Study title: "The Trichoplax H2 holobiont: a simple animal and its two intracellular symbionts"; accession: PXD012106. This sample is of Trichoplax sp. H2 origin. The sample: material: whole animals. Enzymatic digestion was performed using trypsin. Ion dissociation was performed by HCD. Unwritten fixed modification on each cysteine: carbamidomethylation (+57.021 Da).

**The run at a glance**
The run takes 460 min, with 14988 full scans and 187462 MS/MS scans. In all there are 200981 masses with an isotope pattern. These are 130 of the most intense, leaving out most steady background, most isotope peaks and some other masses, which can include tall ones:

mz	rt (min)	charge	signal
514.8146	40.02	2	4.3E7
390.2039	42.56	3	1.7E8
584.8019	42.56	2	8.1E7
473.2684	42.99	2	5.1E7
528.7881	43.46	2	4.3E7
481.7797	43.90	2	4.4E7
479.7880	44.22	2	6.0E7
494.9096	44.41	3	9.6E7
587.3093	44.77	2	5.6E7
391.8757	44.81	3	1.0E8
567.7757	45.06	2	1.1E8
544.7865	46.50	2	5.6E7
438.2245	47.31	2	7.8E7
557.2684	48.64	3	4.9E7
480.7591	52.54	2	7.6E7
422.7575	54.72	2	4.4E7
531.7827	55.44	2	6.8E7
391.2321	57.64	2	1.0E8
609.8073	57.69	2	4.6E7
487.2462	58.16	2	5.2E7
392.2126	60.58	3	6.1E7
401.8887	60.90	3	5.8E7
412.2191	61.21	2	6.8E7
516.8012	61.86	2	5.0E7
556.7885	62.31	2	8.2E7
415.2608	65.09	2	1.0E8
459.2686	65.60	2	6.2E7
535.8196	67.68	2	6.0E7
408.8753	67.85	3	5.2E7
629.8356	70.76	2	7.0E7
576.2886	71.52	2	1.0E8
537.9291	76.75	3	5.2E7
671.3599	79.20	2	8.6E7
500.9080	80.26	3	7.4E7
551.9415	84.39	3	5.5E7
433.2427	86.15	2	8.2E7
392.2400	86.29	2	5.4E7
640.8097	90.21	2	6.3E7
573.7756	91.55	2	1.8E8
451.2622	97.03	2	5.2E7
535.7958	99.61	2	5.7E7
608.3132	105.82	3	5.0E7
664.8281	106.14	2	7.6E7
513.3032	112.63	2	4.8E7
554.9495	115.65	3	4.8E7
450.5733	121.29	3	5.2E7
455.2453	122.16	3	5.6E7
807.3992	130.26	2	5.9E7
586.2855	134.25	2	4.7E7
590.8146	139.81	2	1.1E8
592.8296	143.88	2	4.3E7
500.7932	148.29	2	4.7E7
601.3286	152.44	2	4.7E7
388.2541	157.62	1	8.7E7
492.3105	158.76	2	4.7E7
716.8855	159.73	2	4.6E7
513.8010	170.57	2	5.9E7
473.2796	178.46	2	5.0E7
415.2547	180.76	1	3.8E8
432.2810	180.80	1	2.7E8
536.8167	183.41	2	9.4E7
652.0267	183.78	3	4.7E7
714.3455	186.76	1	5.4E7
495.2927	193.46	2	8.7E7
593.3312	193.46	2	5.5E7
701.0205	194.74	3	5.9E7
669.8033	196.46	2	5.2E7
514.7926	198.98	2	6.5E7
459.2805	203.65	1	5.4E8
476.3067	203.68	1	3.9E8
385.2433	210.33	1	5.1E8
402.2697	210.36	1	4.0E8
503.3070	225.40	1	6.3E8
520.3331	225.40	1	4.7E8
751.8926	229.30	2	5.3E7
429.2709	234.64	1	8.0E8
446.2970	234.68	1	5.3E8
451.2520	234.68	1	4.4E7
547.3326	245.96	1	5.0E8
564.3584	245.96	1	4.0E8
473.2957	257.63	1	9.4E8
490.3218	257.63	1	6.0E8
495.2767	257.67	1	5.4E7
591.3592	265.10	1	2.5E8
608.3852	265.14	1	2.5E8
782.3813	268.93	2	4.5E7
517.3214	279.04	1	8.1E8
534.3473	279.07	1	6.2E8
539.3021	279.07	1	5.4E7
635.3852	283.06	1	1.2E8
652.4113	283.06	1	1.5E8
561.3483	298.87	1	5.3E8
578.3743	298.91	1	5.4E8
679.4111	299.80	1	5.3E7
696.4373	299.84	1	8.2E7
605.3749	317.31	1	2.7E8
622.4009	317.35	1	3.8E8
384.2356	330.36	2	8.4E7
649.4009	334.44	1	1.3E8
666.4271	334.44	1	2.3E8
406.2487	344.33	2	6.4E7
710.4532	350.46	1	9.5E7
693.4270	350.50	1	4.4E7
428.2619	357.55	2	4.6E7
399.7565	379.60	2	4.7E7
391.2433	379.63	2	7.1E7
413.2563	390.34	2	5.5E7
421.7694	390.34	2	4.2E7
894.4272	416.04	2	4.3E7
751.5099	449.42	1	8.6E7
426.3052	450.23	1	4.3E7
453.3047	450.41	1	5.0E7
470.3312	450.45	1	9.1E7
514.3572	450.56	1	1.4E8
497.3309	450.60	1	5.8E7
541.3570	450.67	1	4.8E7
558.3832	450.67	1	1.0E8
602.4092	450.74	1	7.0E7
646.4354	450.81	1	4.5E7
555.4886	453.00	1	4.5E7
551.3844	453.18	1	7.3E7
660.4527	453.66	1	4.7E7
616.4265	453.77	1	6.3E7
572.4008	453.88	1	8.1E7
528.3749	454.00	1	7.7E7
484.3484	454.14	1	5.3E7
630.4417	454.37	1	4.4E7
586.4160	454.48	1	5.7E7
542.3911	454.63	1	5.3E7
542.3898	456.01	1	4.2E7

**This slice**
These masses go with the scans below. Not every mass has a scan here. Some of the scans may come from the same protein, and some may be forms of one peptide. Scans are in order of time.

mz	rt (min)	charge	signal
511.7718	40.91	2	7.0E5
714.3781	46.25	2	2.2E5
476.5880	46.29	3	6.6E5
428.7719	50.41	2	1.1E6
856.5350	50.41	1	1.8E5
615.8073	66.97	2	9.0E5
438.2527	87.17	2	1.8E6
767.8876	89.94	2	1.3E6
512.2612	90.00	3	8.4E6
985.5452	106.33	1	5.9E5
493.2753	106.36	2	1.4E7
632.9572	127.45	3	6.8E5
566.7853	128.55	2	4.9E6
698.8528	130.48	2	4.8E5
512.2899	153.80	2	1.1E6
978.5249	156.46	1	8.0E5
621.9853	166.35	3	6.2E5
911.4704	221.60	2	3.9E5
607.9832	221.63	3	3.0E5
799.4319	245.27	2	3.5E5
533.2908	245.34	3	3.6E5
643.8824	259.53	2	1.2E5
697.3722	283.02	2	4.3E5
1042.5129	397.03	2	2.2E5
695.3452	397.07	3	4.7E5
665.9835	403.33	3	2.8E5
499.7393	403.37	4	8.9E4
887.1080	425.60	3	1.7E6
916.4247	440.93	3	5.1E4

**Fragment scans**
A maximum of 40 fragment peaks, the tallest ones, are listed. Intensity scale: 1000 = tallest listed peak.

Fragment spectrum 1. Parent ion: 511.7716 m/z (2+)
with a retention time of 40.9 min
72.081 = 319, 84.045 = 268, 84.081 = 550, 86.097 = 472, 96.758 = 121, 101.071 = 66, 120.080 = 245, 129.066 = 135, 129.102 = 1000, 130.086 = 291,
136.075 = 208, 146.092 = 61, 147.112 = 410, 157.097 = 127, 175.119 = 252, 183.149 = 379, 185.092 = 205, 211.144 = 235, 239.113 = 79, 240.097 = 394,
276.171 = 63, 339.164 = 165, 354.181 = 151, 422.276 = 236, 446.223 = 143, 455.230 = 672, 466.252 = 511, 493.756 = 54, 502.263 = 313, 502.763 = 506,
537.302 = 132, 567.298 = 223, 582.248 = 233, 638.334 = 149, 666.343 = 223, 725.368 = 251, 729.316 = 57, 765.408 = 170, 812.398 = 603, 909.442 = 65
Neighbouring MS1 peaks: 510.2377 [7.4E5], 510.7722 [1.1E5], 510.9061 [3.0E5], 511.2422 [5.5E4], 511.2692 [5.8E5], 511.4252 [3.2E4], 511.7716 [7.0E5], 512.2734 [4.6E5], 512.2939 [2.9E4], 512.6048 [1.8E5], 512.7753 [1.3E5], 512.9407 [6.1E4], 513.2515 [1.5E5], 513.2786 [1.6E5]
Peptide candidates:
#1 LPSSATPGHR: firm, 99%
Identified fragments: 86.097 [immonium L/I] | 157.097 [internal PS-CO] | 175.119 [y_1+] | 183.149 [a_2+] | 185.092 [internal PS] | 211.144 [b_2+] | 354.181 [y_7-H2O++] | 446.223 [y_9-H2O++] | 455.230 [y_9++] | 466.252 [y_4+] | 502.763 [p-H2O++] | 567.298 [y_5+] | 638.334 [y_6+] | 725.368 [y_7+] | 812.398 [y_8+]
Likely co-fragmented peptide: QQVEDFKK, charge 2, m/z 511.27; its peaks: 147.112 [y_1+] | 422.276 [y_3+] | 537.302 [y_4+] | 666.343 [y_5+] | 765.408 [y_6+]

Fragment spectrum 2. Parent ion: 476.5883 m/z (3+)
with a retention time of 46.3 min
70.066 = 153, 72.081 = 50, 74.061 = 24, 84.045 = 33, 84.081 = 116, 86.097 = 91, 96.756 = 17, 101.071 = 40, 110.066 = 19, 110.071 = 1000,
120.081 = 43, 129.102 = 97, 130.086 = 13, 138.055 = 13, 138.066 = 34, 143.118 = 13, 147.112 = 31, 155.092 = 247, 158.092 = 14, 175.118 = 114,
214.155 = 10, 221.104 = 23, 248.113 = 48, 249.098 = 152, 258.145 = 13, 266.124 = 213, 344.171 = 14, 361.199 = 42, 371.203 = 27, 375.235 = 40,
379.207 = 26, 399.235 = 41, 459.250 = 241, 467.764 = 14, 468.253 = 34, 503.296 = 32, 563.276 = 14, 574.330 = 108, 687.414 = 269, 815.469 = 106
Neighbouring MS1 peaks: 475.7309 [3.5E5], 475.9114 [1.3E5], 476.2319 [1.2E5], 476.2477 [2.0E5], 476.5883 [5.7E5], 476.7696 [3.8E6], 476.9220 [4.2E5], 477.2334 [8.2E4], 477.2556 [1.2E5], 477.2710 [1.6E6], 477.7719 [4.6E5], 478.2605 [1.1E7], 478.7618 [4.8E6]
Peptide candidates:
#1 KQGGPPTTSDAIQK: good, 90%
Identified fragments: 70.066 [immonium P] | 74.061 [y_1++] | 84.045 [immonium Q-NH3] | 84.081 [immonium K-NH3] | 86.097 [immonium L/I] | 101.071 [immonium Q] | 120.081 [b_2-H2O++] | 129.102 [y_1-H2O+] | 130.086 [y_1-NH3+] | 147.112 [y_1+] | 258.145 [y_2-NH3+] | 371.203 [b_4+] | 468.253 [b_5+] | 574.330 [y_5+]
Likely co-fragmented peptide: HQLAQSLR, charge 2, m/z 476.77; its peaks: 175.118 [y_1+] | 266.124 [b_2+] | 375.235 [y_3+] | 379.207 [b_3+] | 503.296 [y_4+] | 687.414 [y_6+] | 815.469 [y_7+]

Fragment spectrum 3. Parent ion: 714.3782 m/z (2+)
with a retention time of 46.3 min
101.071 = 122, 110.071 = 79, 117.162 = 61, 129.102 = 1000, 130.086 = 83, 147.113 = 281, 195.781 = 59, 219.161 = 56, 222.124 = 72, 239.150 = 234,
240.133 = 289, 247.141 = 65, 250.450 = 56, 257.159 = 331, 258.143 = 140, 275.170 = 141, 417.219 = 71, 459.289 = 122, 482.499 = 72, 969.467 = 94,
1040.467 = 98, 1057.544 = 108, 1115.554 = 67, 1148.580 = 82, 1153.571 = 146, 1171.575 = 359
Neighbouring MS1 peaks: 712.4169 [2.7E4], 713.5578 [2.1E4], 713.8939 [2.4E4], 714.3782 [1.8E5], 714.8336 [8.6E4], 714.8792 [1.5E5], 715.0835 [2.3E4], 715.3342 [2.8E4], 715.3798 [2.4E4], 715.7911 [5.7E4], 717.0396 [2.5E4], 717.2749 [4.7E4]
Peptide candidates:
#1 KQGGPPTTSDAIQK: good, 90%
Identified fragments: 101.071 [immonium Q] | 129.102 [y_1-H2O+] | 130.086 [y_1-NH3+] | 147.113 [y_1+] | 239.150 [b_2-H2O+] | 240.133 [b_2-NH3+] | 257.159 [b_2+] | 258.143 [y_2-NH3+] | 275.170 [y_2+] | 459.289 [y_4+] | 969.467 [b_10+] | 1057.544 [y_10+] | 1153.571 [b_12+] | 1171.575 [y_12+]

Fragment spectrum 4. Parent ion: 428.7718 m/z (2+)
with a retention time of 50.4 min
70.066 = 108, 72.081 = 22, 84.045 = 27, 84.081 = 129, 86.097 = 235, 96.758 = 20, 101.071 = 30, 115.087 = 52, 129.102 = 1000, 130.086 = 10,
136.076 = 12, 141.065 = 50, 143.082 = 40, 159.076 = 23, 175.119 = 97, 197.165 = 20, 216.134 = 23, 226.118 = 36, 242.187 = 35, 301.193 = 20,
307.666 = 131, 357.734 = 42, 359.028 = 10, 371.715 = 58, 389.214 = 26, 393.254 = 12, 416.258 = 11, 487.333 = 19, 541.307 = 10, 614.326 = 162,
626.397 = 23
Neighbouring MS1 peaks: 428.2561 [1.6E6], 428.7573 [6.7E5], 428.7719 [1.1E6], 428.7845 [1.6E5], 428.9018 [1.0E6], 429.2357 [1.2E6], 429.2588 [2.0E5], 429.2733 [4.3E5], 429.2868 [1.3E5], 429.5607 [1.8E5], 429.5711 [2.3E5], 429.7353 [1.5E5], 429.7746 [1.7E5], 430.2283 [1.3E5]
Peptide candidates:
#1 AALNALKR: firm, 98%
Identified fragments: 84.081 [immonium K-NH3] | 86.097 [immonium L/I] | 115.087 [a_2+] | 143.082 [b_2+] | 175.119 [y_1+] | 301.193 [y_5++] | 357.734 [y_6++] | 393.254 [y_7++] | 487.333 [y_4+]

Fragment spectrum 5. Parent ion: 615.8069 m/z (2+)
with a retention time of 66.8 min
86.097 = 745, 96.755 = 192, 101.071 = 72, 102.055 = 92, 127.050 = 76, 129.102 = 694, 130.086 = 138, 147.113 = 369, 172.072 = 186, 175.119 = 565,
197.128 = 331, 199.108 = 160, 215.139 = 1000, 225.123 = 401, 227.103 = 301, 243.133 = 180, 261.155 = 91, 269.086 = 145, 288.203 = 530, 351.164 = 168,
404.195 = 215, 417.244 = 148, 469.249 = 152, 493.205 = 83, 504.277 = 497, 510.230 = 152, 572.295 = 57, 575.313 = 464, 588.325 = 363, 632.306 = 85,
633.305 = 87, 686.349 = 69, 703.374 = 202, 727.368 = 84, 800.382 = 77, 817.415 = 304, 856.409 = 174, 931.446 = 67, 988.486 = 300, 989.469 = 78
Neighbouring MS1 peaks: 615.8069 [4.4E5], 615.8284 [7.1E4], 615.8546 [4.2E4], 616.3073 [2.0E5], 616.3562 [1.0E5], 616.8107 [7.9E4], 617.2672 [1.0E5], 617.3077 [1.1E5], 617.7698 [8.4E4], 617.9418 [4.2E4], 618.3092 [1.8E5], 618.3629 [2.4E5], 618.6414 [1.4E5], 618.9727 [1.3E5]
Peptide candidates:
#1 ELGNNQASELR: firm, 99%
Identified fragments: 86.097 [immonium L/I] | 101.071 [immonium Q] | 102.055 [a_1+] | 172.072 [internal GN] | 175.119 [y_1+] | 215.139 [a_2+] | 225.123 [b_2-H2O+] | 243.133 [b_2+] | 288.203 [y_2+] | 417.244 [y_3+] | 504.277 [y_4+] | 510.230 [b_5-H2O+] | 575.313 [y_5+] | 686.349 [y_6-NH3+] | 703.374 [y_6+] | 800.382 [y_7-NH3+] | 817.415 [y_7+] | 931.446 [y_8+] | 988.486 [y_9+]

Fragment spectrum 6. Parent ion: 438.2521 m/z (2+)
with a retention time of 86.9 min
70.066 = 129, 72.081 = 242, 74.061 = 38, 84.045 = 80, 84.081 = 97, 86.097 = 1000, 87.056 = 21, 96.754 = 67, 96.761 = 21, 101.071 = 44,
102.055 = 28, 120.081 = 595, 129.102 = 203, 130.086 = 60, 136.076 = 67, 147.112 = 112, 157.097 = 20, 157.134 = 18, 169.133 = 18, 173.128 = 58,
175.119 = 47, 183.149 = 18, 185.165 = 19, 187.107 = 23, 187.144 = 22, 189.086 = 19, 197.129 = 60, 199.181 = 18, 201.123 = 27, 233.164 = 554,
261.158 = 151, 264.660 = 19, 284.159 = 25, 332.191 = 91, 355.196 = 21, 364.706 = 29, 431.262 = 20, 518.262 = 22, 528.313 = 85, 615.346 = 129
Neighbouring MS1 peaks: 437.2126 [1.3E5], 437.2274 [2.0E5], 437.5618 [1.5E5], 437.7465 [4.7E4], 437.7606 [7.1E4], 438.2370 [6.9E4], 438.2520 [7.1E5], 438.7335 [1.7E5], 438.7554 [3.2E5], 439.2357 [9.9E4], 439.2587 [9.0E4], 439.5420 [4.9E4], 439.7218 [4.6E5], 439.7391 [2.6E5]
Peptide candidates:
#1 FISPVANK: firm, 99%
Identified fragments: 70.066 [immonium P] | 72.081 [immonium V] | 84.081 [immonium K-NH3] | 86.097 [immonium L/I] | 87.056 [immonium N] | 120.081 [immonium F] | 129.102 [y_1-H2O+] | 130.086 [y_1-NH3+] | 147.112 [y_1+] | 169.133 [internal PV-CO] | 173.128 [internal IS-CO] | 197.129 [internal PV] | 201.123 [internal IS] | 233.164 [a_2+] | 261.158 [b_2+] | 264.660 [y_5++] | 284.159 [internal SPV] | 332.191 [y_3+] | 355.196 [internal SPVA] | 431.262 [y_4+] | 528.313 [y_5+] | 615.346 [b_6+]

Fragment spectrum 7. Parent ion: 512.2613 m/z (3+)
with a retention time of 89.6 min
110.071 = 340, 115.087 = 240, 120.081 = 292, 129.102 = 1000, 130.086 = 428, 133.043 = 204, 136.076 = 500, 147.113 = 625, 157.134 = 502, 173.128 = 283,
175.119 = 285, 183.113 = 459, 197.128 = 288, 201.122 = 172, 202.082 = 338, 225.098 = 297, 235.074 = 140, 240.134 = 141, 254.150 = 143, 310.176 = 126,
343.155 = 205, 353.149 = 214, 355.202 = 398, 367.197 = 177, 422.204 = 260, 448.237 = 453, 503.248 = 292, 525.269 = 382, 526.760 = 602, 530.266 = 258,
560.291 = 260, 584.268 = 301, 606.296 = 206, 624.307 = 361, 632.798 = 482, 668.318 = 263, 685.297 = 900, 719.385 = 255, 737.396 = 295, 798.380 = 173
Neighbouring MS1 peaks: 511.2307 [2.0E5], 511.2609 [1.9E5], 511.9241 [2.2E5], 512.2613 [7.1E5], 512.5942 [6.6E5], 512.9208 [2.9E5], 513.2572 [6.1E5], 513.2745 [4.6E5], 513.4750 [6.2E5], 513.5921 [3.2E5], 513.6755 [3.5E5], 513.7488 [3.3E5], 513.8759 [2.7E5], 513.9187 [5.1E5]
Peptide candidates:
#1 ALSHQSLICGTGYK: firm, 99%
Identified fragments: 110.071 [immonium H] | 129.102 [y_1-H2O+] | 130.086 [y_1-NH3+] | 133.043 [immonium C(cam)] | 136.076 [immonium Y] | 147.113 [y_1+] | 157.134 [a_2+] | 173.128 [internal LS-CO] | 183.113 [internal LS-H2O] | 201.122 [internal LS] | 225.098 [internal SH] | 254.150 [b_3-H2O+] | 310.176 [y_2+] | 343.155 [y_6++] | 367.197 [y_3+] | 525.269 [y_5+] | 606.296 [b_6-H2O+] | 624.307 [b_6+] | 685.297 [y_6+] | 719.385 [b_7-H2O+] | 737.396 [b_7+] | 798.380 [y_7+]

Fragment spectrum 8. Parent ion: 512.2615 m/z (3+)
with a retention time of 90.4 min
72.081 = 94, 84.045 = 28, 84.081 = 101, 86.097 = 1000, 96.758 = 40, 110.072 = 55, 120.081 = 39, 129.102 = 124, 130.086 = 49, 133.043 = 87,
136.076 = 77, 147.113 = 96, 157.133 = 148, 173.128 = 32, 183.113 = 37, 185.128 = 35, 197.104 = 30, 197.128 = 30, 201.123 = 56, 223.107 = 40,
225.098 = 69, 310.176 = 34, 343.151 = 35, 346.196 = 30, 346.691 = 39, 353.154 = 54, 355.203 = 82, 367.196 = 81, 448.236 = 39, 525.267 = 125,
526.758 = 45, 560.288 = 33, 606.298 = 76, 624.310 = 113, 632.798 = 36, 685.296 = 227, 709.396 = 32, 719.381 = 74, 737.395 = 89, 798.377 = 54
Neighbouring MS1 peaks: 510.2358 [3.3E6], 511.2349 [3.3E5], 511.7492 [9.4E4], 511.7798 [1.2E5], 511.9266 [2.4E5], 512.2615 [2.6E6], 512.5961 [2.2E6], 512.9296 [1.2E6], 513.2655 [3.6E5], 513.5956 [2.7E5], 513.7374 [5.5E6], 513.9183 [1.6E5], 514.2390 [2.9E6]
The same precursor as scan 7. Recurring here: scan 7's b_7+, y_1+, y_2+, y_3+, y_5+, y_6+, y_6++ and y_7+.
Peptide candidates:
#1 ALSHQSLICGTGYK: firm, 99%
Identified fragments: 84.045 [immonium Q-NH3] | 84.081 [immonium K-NH3] | 86.097 [immonium L/I] | 110.072 [immonium H] | 129.102 [y_1-H2O+] | 130.086 [y_1-NH3+] | 133.043 [immonium C(cam)] | 136.076 [immonium Y] | 147.113 [y_1+] | 157.133 [a_2+] | 173.128 [internal LS-CO] | 183.113 [internal LS-H2O] | 185.128 [b_2+] | 197.104 [internal SH-CO] | 201.123 [internal LS] | 225.098 [internal SH] | 310.176 [y_2+] | 343.151 [y_6++] | 353.154 [internal SHQ] | 367.196 [y_3+] | 525.267 [y_5+] | 606.298 [b_6-H2O+] | 624.310 [b_6+] | 685.296 [y_6+] | 709.396 [a_7+] | 719.381 [b_7-H2O+] | 737.395 [b_7+] | 798.377 [y_7+]

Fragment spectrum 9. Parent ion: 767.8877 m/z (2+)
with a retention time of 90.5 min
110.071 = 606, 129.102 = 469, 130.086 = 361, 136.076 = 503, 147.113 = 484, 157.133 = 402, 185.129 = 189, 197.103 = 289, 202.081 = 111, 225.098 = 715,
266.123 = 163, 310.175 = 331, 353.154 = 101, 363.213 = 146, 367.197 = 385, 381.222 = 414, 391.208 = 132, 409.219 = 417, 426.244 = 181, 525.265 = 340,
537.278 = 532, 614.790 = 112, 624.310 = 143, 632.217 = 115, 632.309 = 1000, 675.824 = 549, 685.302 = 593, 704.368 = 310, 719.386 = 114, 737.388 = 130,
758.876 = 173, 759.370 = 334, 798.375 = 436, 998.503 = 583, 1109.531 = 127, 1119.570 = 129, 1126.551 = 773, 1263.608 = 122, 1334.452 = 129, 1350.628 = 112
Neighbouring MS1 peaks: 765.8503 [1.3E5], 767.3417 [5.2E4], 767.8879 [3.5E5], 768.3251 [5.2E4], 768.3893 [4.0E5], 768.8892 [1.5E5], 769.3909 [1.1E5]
The same neutral mass as scan 7, at another charge. Recurring here: that scan's b_6+, b_7+, y_1+, y_2+, y_3+, y_5+, y_6+ and y_7+.
Peptide candidates:
#1 ALSHQSLICGTGYK: firm, 99%
Identified fragments: 110.071 [immonium H] | 129.102 [y_1-H2O+] | 130.086 [y_1-NH3+] | 136.076 [immonium Y] | 147.113 [y_1+] | 157.133 [a_2+] | 185.129 [b_2+] | 197.103 [internal SH-CO] | 225.098 [internal SH] | 266.123 [internal HQ] | 310.175 [y_2+] | 353.154 [internal SHQ] | 367.197 [y_3+] | 381.222 [a_4+] | 391.208 [b_4-H2O+] | 409.219 [b_4+] | 525.265 [y_5+] | 537.278 [b_5+] | 624.310 [b_6+] | 632.309 [y_11++] | 675.824 [y_12++] | 685.302 [y_6+] | 719.386 [b_7-H2O+] | 737.388 [b_7+] | 758.876 [p-H2O++] | 759.370 [p-NH3++] | 798.375 [y_7+] | 998.503 [y_9+] | 1109.531 [y_10-NH3+] | 1126.551 [y_10+] | 1263.608 [y_11+] | 1350.628 [y_12+]

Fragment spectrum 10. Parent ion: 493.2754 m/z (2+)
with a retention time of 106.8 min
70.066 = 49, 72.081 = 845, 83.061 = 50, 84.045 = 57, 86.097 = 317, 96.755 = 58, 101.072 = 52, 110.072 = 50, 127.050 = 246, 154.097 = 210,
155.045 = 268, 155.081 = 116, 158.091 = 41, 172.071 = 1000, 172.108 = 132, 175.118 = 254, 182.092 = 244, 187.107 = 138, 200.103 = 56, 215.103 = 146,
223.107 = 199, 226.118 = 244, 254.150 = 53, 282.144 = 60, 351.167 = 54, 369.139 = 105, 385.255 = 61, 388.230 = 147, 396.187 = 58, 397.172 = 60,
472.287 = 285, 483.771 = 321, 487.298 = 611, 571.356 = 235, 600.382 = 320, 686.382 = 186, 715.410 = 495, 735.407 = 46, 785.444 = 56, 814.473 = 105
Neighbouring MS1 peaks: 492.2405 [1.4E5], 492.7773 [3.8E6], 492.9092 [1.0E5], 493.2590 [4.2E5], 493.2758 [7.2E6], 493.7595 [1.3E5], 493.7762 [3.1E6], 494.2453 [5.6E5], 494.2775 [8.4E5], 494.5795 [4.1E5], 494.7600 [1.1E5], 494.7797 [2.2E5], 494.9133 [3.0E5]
Peptide candidates:
#1 GNVDIVNVR: firm, 99%
Identified fragments: 72.081 [immonium V] | 86.097 [immonium L/I] | 155.045 [b_2-NH3+] | 158.091 [y_1-NH3+] | 172.071 [b_2+] | 175.118 [y_1+] | 187.107 [internal VD-CO] | 215.103 [internal VD] | 369.139 [b_4-NH3+] | 388.230 [y_3+] | 487.298 [y_4+] | 600.382 [y_5+] | 715.410 [y_6+] | 814.473 [y_7+]

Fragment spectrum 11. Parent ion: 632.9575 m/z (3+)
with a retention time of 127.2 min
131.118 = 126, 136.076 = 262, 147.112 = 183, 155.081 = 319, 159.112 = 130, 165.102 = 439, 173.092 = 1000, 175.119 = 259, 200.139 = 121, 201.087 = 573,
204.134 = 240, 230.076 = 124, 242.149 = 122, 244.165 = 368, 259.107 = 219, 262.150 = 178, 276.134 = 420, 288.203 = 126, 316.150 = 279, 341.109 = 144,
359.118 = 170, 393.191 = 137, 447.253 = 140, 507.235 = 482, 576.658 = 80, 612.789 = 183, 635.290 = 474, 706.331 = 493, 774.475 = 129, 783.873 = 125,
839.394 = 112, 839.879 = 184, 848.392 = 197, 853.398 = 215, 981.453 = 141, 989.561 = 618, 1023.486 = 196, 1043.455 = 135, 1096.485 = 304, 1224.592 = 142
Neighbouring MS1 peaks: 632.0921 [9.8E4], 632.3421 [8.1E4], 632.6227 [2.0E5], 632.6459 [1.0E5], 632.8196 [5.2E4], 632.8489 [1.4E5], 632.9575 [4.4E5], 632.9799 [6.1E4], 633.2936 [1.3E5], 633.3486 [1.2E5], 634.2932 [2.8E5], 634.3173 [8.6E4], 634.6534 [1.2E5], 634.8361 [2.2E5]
Peptide candidates:
#1 AEEDNIKDQFAQNMSR via the M+1 peak: firm, 99%
Identified fragments: 173.092 [a_2+] | 175.119 [y_1+] | 201.087 [b_2+] | 230.076 [internal DN] | 262.150 [y_2+] | 276.134 [internal QF] | 341.109 [internal EDN-H2O] | 359.118 [internal EDN] | 393.191 [y_3+] | 507.235 [y_4+] | 612.789 [y_10++] | 635.290 [y_5+] | 706.331 [y_6+] | 783.873 [y_13++] | 839.394 [y_14-H2O++] | 839.879 [y_14-NH3++] | 848.392 [y_14++] | 853.398 [y_7+] | 981.453 [y_8+] | 1043.455 [b_9+] | 1096.485 [y_9+]

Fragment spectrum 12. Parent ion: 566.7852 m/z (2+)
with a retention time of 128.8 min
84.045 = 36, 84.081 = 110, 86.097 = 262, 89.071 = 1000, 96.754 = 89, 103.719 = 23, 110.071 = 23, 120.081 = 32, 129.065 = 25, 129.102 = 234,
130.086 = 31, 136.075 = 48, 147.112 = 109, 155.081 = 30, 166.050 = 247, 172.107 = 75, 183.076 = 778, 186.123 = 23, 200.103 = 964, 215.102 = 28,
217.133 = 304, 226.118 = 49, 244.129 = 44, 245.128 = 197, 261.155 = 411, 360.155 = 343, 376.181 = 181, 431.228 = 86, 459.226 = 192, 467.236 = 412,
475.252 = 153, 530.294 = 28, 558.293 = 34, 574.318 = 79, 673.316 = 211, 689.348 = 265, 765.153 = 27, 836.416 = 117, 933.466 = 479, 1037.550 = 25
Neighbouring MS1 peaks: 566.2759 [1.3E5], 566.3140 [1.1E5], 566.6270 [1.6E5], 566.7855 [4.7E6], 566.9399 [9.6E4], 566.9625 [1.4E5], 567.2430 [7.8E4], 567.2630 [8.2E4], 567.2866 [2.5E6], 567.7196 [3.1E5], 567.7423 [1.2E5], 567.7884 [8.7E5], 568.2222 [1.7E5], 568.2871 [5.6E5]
Peptide candidates:
#1 AQPFDVVDNK: firm, 99%
Identified fragments: 84.045 [immonium Q-NH3] | 84.081 [immonium K-NH3] | 120.081 [immonium F] | 129.102 [y_1-H2O+] | 130.086 [y_1-NH3+] | 147.112 [y_1+] | 172.107 [a_2+] | 183.076 [b_2-NH3+] | 200.103 [b_2+] | 215.102 [internal DV] | 217.133 [internal PF-CO] | 226.118 [internal QP] | 244.129 [y_2-NH3+] | 245.128 [internal PF] | 261.155 [y_2+] | 360.155 [internal PFD] | 376.181 [y_3+] | 459.226 [internal PFDV] | 467.236 [y_8++] | 475.252 [y_4+] | 558.293 [internal PFDVV] | 574.318 [y_5+] | 673.316 [internal PFDVVD] | 689.348 [y_6+] | 836.416 [y_7+] | 933.466 [y_8+]

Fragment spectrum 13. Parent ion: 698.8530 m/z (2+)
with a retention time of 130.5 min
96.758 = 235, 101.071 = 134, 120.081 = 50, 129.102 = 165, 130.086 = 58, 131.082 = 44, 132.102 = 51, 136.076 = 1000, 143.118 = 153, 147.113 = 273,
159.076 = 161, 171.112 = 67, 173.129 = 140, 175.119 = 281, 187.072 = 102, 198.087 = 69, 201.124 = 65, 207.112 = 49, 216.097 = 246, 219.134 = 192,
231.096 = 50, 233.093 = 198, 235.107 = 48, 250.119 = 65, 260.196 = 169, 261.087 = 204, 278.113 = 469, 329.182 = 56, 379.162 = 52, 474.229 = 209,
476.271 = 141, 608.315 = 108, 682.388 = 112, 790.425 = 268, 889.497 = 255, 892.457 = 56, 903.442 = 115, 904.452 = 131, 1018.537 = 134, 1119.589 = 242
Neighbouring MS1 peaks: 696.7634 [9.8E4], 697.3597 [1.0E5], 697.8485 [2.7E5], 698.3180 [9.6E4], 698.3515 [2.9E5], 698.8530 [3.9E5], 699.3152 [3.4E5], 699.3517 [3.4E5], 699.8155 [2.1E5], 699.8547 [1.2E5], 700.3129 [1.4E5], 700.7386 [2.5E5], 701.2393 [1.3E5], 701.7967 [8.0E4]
Peptide candidates:
#1 YNTEVSNISEIK: firm, 99%
Identified fragments: 129.102 [y_1-H2O+] | 130.086 [y_1-NH3+] | 136.076 [immonium Y] | 147.113 [y_1+] | 173.129 [internal IS-CO] | 198.087 [internal NT-H2O] | 201.124 [internal IS] | 216.097 [internal NT] | 231.096 [internal TE] | 250.119 [a_2+] | 260.196 [y_2+] | 261.087 [b_2-NH3+] | 278.113 [b_2+] | 379.162 [b_3+] | 476.271 [y_4+] | 608.315 [y_11-H2O++] | 790.425 [y_7+] | 889.497 [y_8+] | 1018.537 [y_9+] | 1119.589 [y_10+]

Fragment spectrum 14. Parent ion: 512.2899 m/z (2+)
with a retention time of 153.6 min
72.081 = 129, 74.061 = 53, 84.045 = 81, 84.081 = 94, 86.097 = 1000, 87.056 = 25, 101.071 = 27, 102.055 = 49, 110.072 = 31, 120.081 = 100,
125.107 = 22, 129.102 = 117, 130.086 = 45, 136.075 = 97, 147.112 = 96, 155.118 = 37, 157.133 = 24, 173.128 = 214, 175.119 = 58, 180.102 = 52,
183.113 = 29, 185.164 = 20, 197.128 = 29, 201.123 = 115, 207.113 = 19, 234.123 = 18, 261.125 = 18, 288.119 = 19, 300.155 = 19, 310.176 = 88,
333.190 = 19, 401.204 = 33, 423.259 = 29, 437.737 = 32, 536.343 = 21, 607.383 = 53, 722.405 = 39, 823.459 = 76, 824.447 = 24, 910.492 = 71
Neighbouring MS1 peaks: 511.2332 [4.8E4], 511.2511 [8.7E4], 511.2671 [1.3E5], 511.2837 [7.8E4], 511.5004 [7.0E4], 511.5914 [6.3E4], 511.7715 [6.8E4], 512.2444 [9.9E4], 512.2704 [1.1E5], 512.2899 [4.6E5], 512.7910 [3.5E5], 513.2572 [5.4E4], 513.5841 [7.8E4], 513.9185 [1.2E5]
Peptide candidates:
#1 LSTDALLYK: firm, 99%
Identified fragments: 74.061 [immonium T] | 84.081 [immonium K-NH3] | 86.097 [immonium L/I] | 129.102 [y_1-H2O+] | 130.086 [y_1-NH3+] | 136.075 [immonium Y] | 147.112 [y_1+] | 173.128 [a_2+] | 183.113 [b_2-H2O+] | 201.123 [b_2+] | 288.119 [internal TDA] | 300.155 [internal DAL] | 310.176 [y_2+] | 401.204 [internal TDAL] | 423.259 [y_3+] | 536.343 [y_4+] | 607.383 [y_5+] | 722.405 [y_6+] | 823.459 [y_7+] | 910.492 [y_8+]

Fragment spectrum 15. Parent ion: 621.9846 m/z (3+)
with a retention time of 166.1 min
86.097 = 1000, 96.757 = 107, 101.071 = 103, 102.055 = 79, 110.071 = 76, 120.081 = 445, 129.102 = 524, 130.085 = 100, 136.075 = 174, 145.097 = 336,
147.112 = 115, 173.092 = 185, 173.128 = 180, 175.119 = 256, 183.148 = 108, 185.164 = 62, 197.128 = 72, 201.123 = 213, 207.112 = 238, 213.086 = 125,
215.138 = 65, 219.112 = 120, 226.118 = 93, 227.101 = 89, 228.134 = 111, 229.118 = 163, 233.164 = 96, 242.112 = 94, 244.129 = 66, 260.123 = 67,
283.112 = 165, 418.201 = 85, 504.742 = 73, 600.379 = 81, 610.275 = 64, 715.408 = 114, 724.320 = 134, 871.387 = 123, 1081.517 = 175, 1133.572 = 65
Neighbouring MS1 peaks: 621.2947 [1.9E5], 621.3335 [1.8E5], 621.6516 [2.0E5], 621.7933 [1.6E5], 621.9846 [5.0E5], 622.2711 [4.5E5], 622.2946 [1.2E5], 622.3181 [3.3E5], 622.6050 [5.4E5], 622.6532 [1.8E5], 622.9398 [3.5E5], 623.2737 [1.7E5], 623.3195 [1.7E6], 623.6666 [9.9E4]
Compared with scan 10, the neutral mass is about 878.40 Da heavier. Recurring here: scan 10's y_1+, y_5+ and y_6+.
Peptide candidates:
#1 LNFM[+15.9949]DNKGNVDIVNVR: fair, 65%
Identified fragments: 86.097 [immonium L/I] | 120.081 [immonium F] | 175.119 [y_1+] | 228.134 [b_2+] | 600.379 [y_5+] | 715.408 [y_6+]

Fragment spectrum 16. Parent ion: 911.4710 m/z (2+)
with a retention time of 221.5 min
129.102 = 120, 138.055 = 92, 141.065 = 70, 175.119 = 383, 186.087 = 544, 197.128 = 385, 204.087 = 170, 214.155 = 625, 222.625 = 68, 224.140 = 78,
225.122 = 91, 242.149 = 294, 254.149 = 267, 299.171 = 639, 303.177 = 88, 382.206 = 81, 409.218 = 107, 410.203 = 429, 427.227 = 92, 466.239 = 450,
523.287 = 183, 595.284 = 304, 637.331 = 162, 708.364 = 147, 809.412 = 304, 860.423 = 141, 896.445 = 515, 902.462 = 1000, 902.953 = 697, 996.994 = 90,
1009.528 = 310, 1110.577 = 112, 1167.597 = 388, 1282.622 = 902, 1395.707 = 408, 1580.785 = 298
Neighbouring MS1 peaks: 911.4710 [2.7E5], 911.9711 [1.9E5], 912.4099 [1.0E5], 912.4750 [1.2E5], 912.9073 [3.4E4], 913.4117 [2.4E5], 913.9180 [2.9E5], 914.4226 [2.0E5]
Peptide candidates:
#1 QLGQIDGTLSTIEYQR: firm, 99%
Identified fragments: 175.119 [y_1+] | 186.087 [internal GQ] | 214.155 [a_2+] | 224.140 [b_2-H2O+] | 225.122 [b_2-NH3+] | 242.149 [b_2+] | 299.171 [b_3+] | 303.177 [y_2+] | 409.218 [b_4-H2O+] | 410.203 [b_4-NH3+] | 427.227 [b_4+] | 466.239 [y_3+] | 523.287 [b_5-NH3+] | 595.284 [y_4+] | 637.331 [b_6-H2O+] | 708.364 [y_5+] | 809.412 [y_6+] | 896.445 [y_7+] | 902.462 [p-H2O++] | 902.953 [p-NH3++] | 1009.528 [y_8+] | 1110.577 [y_9+] | 1167.597 [y_10+] | 1282.622 [y_11+] | 1395.707 [y_12+] | 1580.785 [y_14+]

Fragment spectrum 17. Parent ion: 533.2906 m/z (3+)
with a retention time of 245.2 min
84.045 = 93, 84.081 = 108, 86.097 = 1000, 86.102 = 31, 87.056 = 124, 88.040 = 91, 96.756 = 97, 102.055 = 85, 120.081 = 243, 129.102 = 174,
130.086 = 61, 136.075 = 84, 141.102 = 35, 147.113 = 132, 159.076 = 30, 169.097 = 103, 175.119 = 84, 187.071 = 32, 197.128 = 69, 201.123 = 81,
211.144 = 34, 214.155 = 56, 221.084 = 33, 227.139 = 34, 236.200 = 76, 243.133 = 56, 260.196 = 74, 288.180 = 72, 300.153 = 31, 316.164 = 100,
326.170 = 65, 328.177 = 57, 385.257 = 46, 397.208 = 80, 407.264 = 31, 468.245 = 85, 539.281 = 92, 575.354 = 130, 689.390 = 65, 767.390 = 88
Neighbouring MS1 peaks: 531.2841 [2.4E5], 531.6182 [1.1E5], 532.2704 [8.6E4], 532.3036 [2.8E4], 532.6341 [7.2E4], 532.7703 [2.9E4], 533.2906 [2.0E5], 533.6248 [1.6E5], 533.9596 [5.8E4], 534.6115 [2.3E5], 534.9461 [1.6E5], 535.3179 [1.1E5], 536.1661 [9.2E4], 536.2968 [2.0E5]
Peptide candidates:
#1 APVEAALDAANPAFLK: firm, 99%
Identified fragments: 84.045 [immonium E-H2O] | 84.081 [immonium K-NH3] | 86.097 [immonium L/I] | 87.056 [immonium N] | 88.040 [immonium D] | 102.055 [immonium E] | 120.081 [immonium F] | 129.102 [y_1-H2O+] | 130.086 [y_1-NH3+] | 141.102 [a_2+] | 147.113 [y_1+] | 159.076 [internal DA-CO] | 169.097 [b_2+] | 187.071 [internal DA] | 197.128 [internal PV] | 260.196 [y_2+] | 288.180 [y_5++] | 300.153 [internal VEA] | 316.164 [internal PAF] | 326.170 [internal PVE] | 397.208 [b_4+] | 407.264 [y_3+] | 468.245 [b_5+] | 539.281 [b_6+] | 575.354 [y_5+] | 689.390 [y_6+] | 767.390 [b_8+]

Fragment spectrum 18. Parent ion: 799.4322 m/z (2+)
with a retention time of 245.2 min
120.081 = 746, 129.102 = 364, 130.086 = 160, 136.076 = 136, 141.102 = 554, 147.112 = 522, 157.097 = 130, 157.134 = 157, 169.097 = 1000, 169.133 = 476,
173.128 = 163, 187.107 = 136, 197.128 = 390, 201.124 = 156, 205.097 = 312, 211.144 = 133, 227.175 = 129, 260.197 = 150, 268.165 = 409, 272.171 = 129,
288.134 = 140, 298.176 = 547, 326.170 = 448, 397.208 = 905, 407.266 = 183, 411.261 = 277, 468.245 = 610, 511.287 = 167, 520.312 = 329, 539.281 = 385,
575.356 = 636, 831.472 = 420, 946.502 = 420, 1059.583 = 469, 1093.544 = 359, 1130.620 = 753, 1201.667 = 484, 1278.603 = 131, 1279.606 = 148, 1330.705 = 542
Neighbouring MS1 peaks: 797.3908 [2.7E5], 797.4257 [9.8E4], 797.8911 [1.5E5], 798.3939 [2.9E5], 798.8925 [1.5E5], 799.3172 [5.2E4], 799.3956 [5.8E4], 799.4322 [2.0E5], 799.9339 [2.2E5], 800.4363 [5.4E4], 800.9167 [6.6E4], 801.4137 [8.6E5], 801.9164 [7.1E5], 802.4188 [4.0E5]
The same neutral mass as scan 17, in a different charge state and at about the same time. The peaks in common include scan 17's b_2+, b_4+, b_5+, b_6+, y_1+, y_2+, y_3+ and y_5+.
Peptide candidates:
#1 APVEAALDAANPAFLK: firm, 99%
Identified fragments: 120.081 [immonium F] | 129.102 [y_1-H2O+] | 130.086 [y_1-NH3+] | 141.102 [a_2+] | 147.112 [y_1+] | 169.097 [b_2+] | 169.133 [internal PV-CO] | 197.128 [internal PV] | 260.197 [y_2+] | 268.165 [b_3+] | 326.170 [internal PVE] | 397.208 [b_4+] | 407.266 [y_3+] | 468.245 [b_5+] | 511.287 [a_6+] | 539.281 [b_6+] | 575.356 [y_5+] | 831.472 [y_8+] | 946.502 [y_9+] | 1059.583 [y_10+] | 1130.620 [y_11+] | 1201.667 [y_12+] | 1330.705 [y_13+]

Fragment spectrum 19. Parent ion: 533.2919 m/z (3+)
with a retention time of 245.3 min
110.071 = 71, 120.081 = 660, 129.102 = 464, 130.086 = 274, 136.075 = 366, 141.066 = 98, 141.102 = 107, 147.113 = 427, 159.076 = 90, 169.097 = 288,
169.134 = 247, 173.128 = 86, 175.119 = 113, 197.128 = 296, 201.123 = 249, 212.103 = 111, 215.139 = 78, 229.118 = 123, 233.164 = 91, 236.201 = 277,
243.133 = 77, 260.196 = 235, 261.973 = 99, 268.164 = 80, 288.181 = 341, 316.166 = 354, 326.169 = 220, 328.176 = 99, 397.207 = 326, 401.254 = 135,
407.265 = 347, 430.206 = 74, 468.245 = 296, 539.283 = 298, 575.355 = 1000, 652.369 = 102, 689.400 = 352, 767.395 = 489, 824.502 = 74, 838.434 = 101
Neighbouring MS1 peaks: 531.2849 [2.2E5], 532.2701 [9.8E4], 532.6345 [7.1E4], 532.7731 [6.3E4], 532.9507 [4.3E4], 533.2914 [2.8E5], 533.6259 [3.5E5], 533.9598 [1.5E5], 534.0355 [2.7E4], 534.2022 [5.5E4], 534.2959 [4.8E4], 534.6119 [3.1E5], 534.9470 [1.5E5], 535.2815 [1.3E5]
Same precursor as scan 17 and at about the same time. The peaks in common include scan 17's b_6+, b_8+, y_1+, y_2+, y_3+, y_5+, y_5++ and y_6+.
Peptide candidates:
#1 APVEAALDAANPAFLK: firm, 99%
Identified fragments: 120.081 [immonium F] | 129.102 [y_1-H2O+] | 130.086 [y_1-NH3+] | 141.102 [a_2+] | 147.113 [y_1+] | 169.097 [b_2+] | 169.134 [internal PV-CO] | 197.128 [internal PV] | 201.123 [internal VE-CO] | 212.103 [internal NP] | 229.118 [internal VE] | 260.196 [y_2+] | 268.164 [b_3+] | 288.181 [y_5++] | 316.166 [internal PAF] | 326.169 [internal PVE] | 397.207 [b_4+] | 407.265 [y_3+] | 430.206 [internal NPAF] | 468.245 [b_5+] | 539.283 [b_6+] | 575.355 [y_5+] | 652.369 [b_7+] | 689.400 [y_6+] | 767.395 [b_8+] | 838.434 [b_9+]

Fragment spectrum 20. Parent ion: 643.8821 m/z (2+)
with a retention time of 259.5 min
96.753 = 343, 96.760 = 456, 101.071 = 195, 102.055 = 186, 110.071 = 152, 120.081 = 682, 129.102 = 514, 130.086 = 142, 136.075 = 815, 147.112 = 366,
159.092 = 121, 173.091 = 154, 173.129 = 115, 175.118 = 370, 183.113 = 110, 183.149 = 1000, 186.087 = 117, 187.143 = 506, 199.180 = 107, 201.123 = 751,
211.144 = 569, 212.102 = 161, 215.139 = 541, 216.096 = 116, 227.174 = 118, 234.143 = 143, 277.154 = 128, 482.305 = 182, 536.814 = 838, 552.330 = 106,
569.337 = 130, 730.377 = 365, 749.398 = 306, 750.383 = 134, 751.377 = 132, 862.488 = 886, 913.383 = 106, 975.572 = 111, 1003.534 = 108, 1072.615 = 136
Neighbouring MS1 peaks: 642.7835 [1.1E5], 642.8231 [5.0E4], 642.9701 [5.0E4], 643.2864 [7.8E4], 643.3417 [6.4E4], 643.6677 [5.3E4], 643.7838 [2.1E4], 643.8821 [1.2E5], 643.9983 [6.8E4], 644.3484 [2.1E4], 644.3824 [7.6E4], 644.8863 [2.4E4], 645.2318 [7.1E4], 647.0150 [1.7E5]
Peptide candidates:
#1 ITPILDISSLSK: firm, 99%
Identified fragments: 129.102 [y_1-H2O+] | 130.086 [y_1-NH3+] | 147.112 [y_1+] | 187.143 [a_2+] | 215.139 [b_2+] | 234.143 [y_2+] | 536.814 [y_10++] | 749.398 [y_7+] | 862.488 [y_8+] | 975.572 [y_9+] | 1072.615 [y_10+]

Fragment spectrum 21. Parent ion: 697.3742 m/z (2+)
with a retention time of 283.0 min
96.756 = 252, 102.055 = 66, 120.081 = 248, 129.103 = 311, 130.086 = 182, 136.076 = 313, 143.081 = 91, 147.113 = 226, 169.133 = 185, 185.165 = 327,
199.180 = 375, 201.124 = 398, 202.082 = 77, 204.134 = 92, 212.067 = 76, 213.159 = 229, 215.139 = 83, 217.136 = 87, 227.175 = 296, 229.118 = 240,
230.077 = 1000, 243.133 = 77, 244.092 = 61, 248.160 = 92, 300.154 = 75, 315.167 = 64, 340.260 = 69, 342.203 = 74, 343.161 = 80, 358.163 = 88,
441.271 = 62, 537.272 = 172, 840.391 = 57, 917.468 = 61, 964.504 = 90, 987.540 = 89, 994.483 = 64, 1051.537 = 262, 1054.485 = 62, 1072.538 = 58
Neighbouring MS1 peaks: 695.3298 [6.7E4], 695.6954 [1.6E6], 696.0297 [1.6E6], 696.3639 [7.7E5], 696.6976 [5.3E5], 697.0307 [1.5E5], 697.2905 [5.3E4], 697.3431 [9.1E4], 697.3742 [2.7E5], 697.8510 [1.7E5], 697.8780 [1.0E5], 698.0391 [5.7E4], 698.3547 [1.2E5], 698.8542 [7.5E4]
Peptide candidates: unknown

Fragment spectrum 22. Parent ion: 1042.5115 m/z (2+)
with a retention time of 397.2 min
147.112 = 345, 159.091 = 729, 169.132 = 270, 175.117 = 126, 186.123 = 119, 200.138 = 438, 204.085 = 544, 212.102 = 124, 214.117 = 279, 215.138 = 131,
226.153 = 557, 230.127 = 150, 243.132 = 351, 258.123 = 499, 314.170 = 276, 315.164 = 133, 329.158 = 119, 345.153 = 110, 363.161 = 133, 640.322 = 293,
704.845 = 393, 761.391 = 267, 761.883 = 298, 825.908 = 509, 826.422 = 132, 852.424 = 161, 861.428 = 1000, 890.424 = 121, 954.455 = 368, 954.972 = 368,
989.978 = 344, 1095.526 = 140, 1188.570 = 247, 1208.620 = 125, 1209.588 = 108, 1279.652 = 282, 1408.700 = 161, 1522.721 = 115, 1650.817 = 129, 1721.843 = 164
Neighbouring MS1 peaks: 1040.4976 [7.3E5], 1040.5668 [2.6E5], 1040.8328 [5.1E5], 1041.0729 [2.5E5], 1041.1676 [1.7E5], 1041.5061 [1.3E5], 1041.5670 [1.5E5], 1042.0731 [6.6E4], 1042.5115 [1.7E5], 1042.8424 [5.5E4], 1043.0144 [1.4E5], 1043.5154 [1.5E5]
Peptide candidates:
#1 AKPKPEADEELAELEAWAS: firm, 99%
Identified fragments: 159.091 [immonium W] | 200.138 [b_2+] | 215.138 [internal EL-CO] | 226.153 [internal KP] | 230.127 [internal AW-CO] | 243.132 [internal EL] | 258.123 [internal AW] | 314.170 [internal ELA] | 329.158 [internal AWA] | 345.153 [y_3-H2O+] | 363.161 [y_3+] | 640.322 [b_12++] | 704.845 [b_13++] | 761.391 [b_14++] | 825.908 [b_15++] | 852.424 [b_16-H2O++] | 861.428 [b_16++] | 954.455 [b_17++] | 989.978 [b_18++] | 1095.526 [b_10+] | 1208.620 [b_11+] | 1279.652 [b_12+] | 1408.700 [b_13+] | 1650.817 [b_15+] | 1721.843 [b_16+]

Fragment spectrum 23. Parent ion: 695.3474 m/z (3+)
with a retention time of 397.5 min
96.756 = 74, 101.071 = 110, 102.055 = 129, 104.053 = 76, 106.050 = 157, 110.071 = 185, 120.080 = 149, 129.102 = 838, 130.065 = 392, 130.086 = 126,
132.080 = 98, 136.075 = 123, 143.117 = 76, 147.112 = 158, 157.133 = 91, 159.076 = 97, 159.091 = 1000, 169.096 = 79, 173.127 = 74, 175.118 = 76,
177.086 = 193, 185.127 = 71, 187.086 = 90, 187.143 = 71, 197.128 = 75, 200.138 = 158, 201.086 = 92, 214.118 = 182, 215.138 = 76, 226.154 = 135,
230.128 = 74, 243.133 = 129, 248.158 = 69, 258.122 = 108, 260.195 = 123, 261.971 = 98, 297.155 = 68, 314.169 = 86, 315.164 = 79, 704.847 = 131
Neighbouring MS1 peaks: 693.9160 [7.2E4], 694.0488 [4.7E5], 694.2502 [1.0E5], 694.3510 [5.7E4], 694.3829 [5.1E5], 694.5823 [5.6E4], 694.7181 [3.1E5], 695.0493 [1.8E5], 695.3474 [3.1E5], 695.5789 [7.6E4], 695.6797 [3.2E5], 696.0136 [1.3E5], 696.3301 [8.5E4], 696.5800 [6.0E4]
Peptide candidates:
#1 AKPKPEADEELAELEAWAS: tentative, 60%
Identified fragments: 102.055 [immonium E] | 106.050 [y_1+] | 159.076 [y_2-H2O+] | 159.091 [immonium W] | 177.086 [y_2+] | 200.138 [b_2+] | 314.169 [internal ELA] | 704.847 [b_13++]

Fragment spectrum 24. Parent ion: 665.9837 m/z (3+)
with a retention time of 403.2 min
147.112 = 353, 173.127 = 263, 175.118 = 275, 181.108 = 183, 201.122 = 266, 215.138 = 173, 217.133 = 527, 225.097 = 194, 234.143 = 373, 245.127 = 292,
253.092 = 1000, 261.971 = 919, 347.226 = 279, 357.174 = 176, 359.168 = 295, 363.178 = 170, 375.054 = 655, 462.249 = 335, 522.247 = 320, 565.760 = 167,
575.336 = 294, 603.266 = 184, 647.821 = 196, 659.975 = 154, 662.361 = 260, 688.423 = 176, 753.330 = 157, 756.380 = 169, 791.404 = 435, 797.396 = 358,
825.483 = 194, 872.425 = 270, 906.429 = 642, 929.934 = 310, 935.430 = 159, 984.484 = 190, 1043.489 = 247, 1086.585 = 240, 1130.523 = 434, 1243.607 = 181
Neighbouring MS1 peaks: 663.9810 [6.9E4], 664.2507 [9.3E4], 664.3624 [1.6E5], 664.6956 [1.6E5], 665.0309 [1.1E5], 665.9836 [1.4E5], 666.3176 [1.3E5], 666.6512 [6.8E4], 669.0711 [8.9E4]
Peptide candidates:
#1 HDWNSLLSHDESLVMGR: firm, 99%
Identified fragments: 173.127 [internal SL-CO] | 175.118 [y_1+] | 201.122 [internal SL] | 225.097 [a_2+] | 253.092 [b_2+] | 363.178 [y_3+] | 462.249 [y_4+] | 522.247 [y_9++] | 565.760 [y_10++] | 575.336 [y_5+] | 603.266 [b_10++] | 659.975 [p-H2O+++] | 662.361 [y_6+] | 753.330 [b_6+] | 791.404 [y_7+] | 872.425 [y_15++] | 906.429 [y_8+] | 929.934 [y_16++] | 935.430 [b_8-H2O+] | 1043.489 [y_9+] | 1130.523 [y_10+] | 1243.607 [y_11+]

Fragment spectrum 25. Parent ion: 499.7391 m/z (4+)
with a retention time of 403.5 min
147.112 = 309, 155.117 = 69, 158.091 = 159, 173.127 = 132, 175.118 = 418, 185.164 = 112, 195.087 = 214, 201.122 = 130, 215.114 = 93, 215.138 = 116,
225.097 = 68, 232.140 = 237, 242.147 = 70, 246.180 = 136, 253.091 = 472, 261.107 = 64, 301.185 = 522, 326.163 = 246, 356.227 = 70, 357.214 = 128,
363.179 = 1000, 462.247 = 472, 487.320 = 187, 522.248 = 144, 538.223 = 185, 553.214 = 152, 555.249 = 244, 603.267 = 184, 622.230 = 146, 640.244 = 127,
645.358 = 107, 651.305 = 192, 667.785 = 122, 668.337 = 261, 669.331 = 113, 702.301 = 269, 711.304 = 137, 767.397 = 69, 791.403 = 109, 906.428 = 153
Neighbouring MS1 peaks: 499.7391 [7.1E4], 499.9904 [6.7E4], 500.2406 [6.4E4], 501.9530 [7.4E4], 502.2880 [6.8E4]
Same neutral mass as scan 24, in a different charge state and at about the same time. Shared peaks include scan 24's b_2+, b_10++, y_1+, y_3+, y_4+, y_7+, y_8+ and y_9++.
Peptide candidates:
#1 HDWNSLLSHDESLVMGR: firm, 99%
Identified fragments: 158.091 [y_1-NH3+] | 173.127 [internal SL-CO] | 175.118 [y_1+] | 201.122 [internal SL] | 215.114 [y_2-NH3+] | 225.097 [a_2+] | 232.140 [y_2+] | 253.091 [b_2+] | 363.179 [y_3+] | 462.247 [y_4+] | 522.248 [y_9++] | 553.214 [b_4+] | 603.267 [b_10++] | 622.230 [b_5-H2O+] | 640.244 [b_5+] | 667.785 [b_11++] | 702.301 [b_12-H2O++] | 711.304 [b_12++] | 791.403 [y_7+] | 906.428 [y_8+]

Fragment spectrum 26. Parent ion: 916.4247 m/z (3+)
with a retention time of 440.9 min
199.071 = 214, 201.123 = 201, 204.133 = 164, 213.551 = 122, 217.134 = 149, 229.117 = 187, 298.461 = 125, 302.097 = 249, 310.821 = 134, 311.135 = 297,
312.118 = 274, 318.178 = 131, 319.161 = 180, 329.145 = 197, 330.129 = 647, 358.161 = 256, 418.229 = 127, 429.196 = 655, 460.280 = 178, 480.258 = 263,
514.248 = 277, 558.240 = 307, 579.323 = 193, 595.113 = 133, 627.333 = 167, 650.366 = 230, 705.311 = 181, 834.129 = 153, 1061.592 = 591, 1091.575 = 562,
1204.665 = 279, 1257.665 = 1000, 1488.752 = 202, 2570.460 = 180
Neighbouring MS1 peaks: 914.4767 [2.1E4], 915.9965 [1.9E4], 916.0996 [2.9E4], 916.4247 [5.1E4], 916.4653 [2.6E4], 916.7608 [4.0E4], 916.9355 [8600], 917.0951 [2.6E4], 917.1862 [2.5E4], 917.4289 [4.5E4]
Peptide candidates:
#1 [+42.0106]-ASEVEFYYDIACPFSYLAVSAFR: good, 90%
Identified fragments: 201.123 [internal EV-CO] | 229.117 [internal EV] | 312.118 [b_3-H2O+] | 330.129 [b_3+] | 358.161 [internal EVE] | 429.196 [b_4+] | 480.258 [y_4+] | 558.240 [b_5+] | 579.323 [y_5+] | 650.366 [y_6+] | 705.311 [b_6+] | 1257.665 [y_11+] | 1488.752 [y_13+]

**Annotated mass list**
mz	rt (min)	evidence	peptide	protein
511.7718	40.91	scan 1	LPSSATPGHR	DSBA-like thioredoxin domain-containing protein (B3RTU8)
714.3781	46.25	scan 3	KQGGPPTTSDAIQK	Charged multivesicular body protein 4b (B3RV79)
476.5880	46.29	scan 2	KQGGPPTTSDAIQK	Charged multivesicular body protein 4b (B3RV79)
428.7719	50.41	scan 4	AALNALKR	Charged multivesicular body protein 4b (B3RV79)
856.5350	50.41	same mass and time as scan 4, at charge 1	AALNALKR	Charged multivesicular body protein 4b (B3RV79)
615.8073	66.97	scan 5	ELGNNQASELR	DSBA-like thioredoxin domain-containing protein (B3RTU8)
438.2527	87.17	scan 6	FISPVANK	FAD/NAD(P)-binding domain-containing protein (B3S8E6)
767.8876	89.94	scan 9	ALSHQSLICGTGYK	Lysosome-associated membrane glycoprotein 1 (B3RJ67)
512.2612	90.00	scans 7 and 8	ALSHQSLICGTGYK	Lysosome-associated membrane glycoprotein 1 (B3RJ67)
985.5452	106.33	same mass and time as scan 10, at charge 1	GNVDIVNVR	Lysosome-associated membrane glycoprotein 1 (B3RJ67)
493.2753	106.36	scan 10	GNVDIVNVR	Lysosome-associated membrane glycoprotein 1 (B3RJ67)
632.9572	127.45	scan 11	AEEDNIKDQFAQNMSR via the M+1 peak	DSBA-like thioredoxin domain-containing protein (B3RTU8)
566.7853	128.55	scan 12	AQPFDVVDNK	Lysosome-associated membrane glycoprotein 1 (B3RJ67)
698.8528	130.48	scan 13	YNTEVSNISEIK	FAD/NAD(P)-binding domain-containing protein (B3S8E6)
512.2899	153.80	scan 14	LSTDALLYK	FAD/NAD(P)-binding domain-containing protein (B3S8E6)
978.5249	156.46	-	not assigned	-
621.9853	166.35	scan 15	LNFM[+15.9949]DNKGNVDIVNVR (uncertain)	Lysosome-associated membrane glycoprotein 1 (B3RJ67), if the peptide is right
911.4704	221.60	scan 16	QLGQIDGTLSTIEYQR	Charged multivesicular body protein 4b (B3RV79)
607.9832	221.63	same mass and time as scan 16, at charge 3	QLGQIDGTLSTIEYQR	Charged multivesicular body protein 4b (B3RV79)
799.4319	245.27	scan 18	APVEAALDAANPAFLK	DSBA-like thioredoxin domain-containing protein (B3RTU8)
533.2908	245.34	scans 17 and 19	APVEAALDAANPAFLK	DSBA-like thioredoxin domain-containing protein (B3RTU8)
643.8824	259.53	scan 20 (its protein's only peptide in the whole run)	ITPILDISSLSK	ATPase AAA-type core domain-containing protein (B3RV04) (rests on one peptide)
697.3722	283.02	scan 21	not assigned	-
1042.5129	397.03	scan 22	AKPKPEADEELAELEAWAS	Charged multivesicular body protein 4b (B3RV79)
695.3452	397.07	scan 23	AKPKPEADEELAELEAWAS (uncertain)	Charged multivesicular body protein 4b (B3RV79), if the peptide is right
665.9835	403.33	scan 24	HDWNSLLSHDESLVMGR	FAD/NAD(P)-binding domain-containing protein (B3S8E6)
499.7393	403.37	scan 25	HDWNSLLSHDESLVMGR	FAD/NAD(P)-binding domain-containing protein (B3S8E6)
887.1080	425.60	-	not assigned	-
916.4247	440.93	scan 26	[+42.0106]-ASEVEFYYDIACPFSYLAVSAFR	DSBA-like thioredoxin domain-containing protein (B3RTU8)

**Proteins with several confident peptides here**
- Scans 1, 5, 11, 17, 18, 19 and 26: 5 peptides of DSBA-like thioredoxin domain-containing protein (TRIADDRAFT_63921, B3RTU8, Trichoplax adhaerens). These scans cover residues 2-24, 192-202, 205-214, 265-280 and 329-344 of its 384 residues.
- Scans 2, 3, 4, 16 and 22: 4 peptides of Charged multivesicular body protein 4b (TRIADDRAFT_37535, B3RV79, Trichoplax adhaerens). These scans cover residues 5-18, 54-61, 68-83 and 195-213 of its 213 residues. Scan 23 may belong here too.
- Scans 6, 13, 14, 24 and 25: 4 peptides of FAD/NAD(P)-binding domain-containing protein (TRIADDRAFT_64282, B3S8E6, Trichoplax adhaerens). These scans cover residues 73-89, 118-129, 207-214 and 393-401 of its 591 residues.
- Scans 7, 8, 9, 10 and 12: 3 peptides of Lysosome-associated membrane glycoprotein 1 (TRIADDRAFT_51428, B3RJ67, Trichoplax adhaerens). These scans cover residues 187-200 and 208-226 of its 281 residues. Scan 15 may belong here too.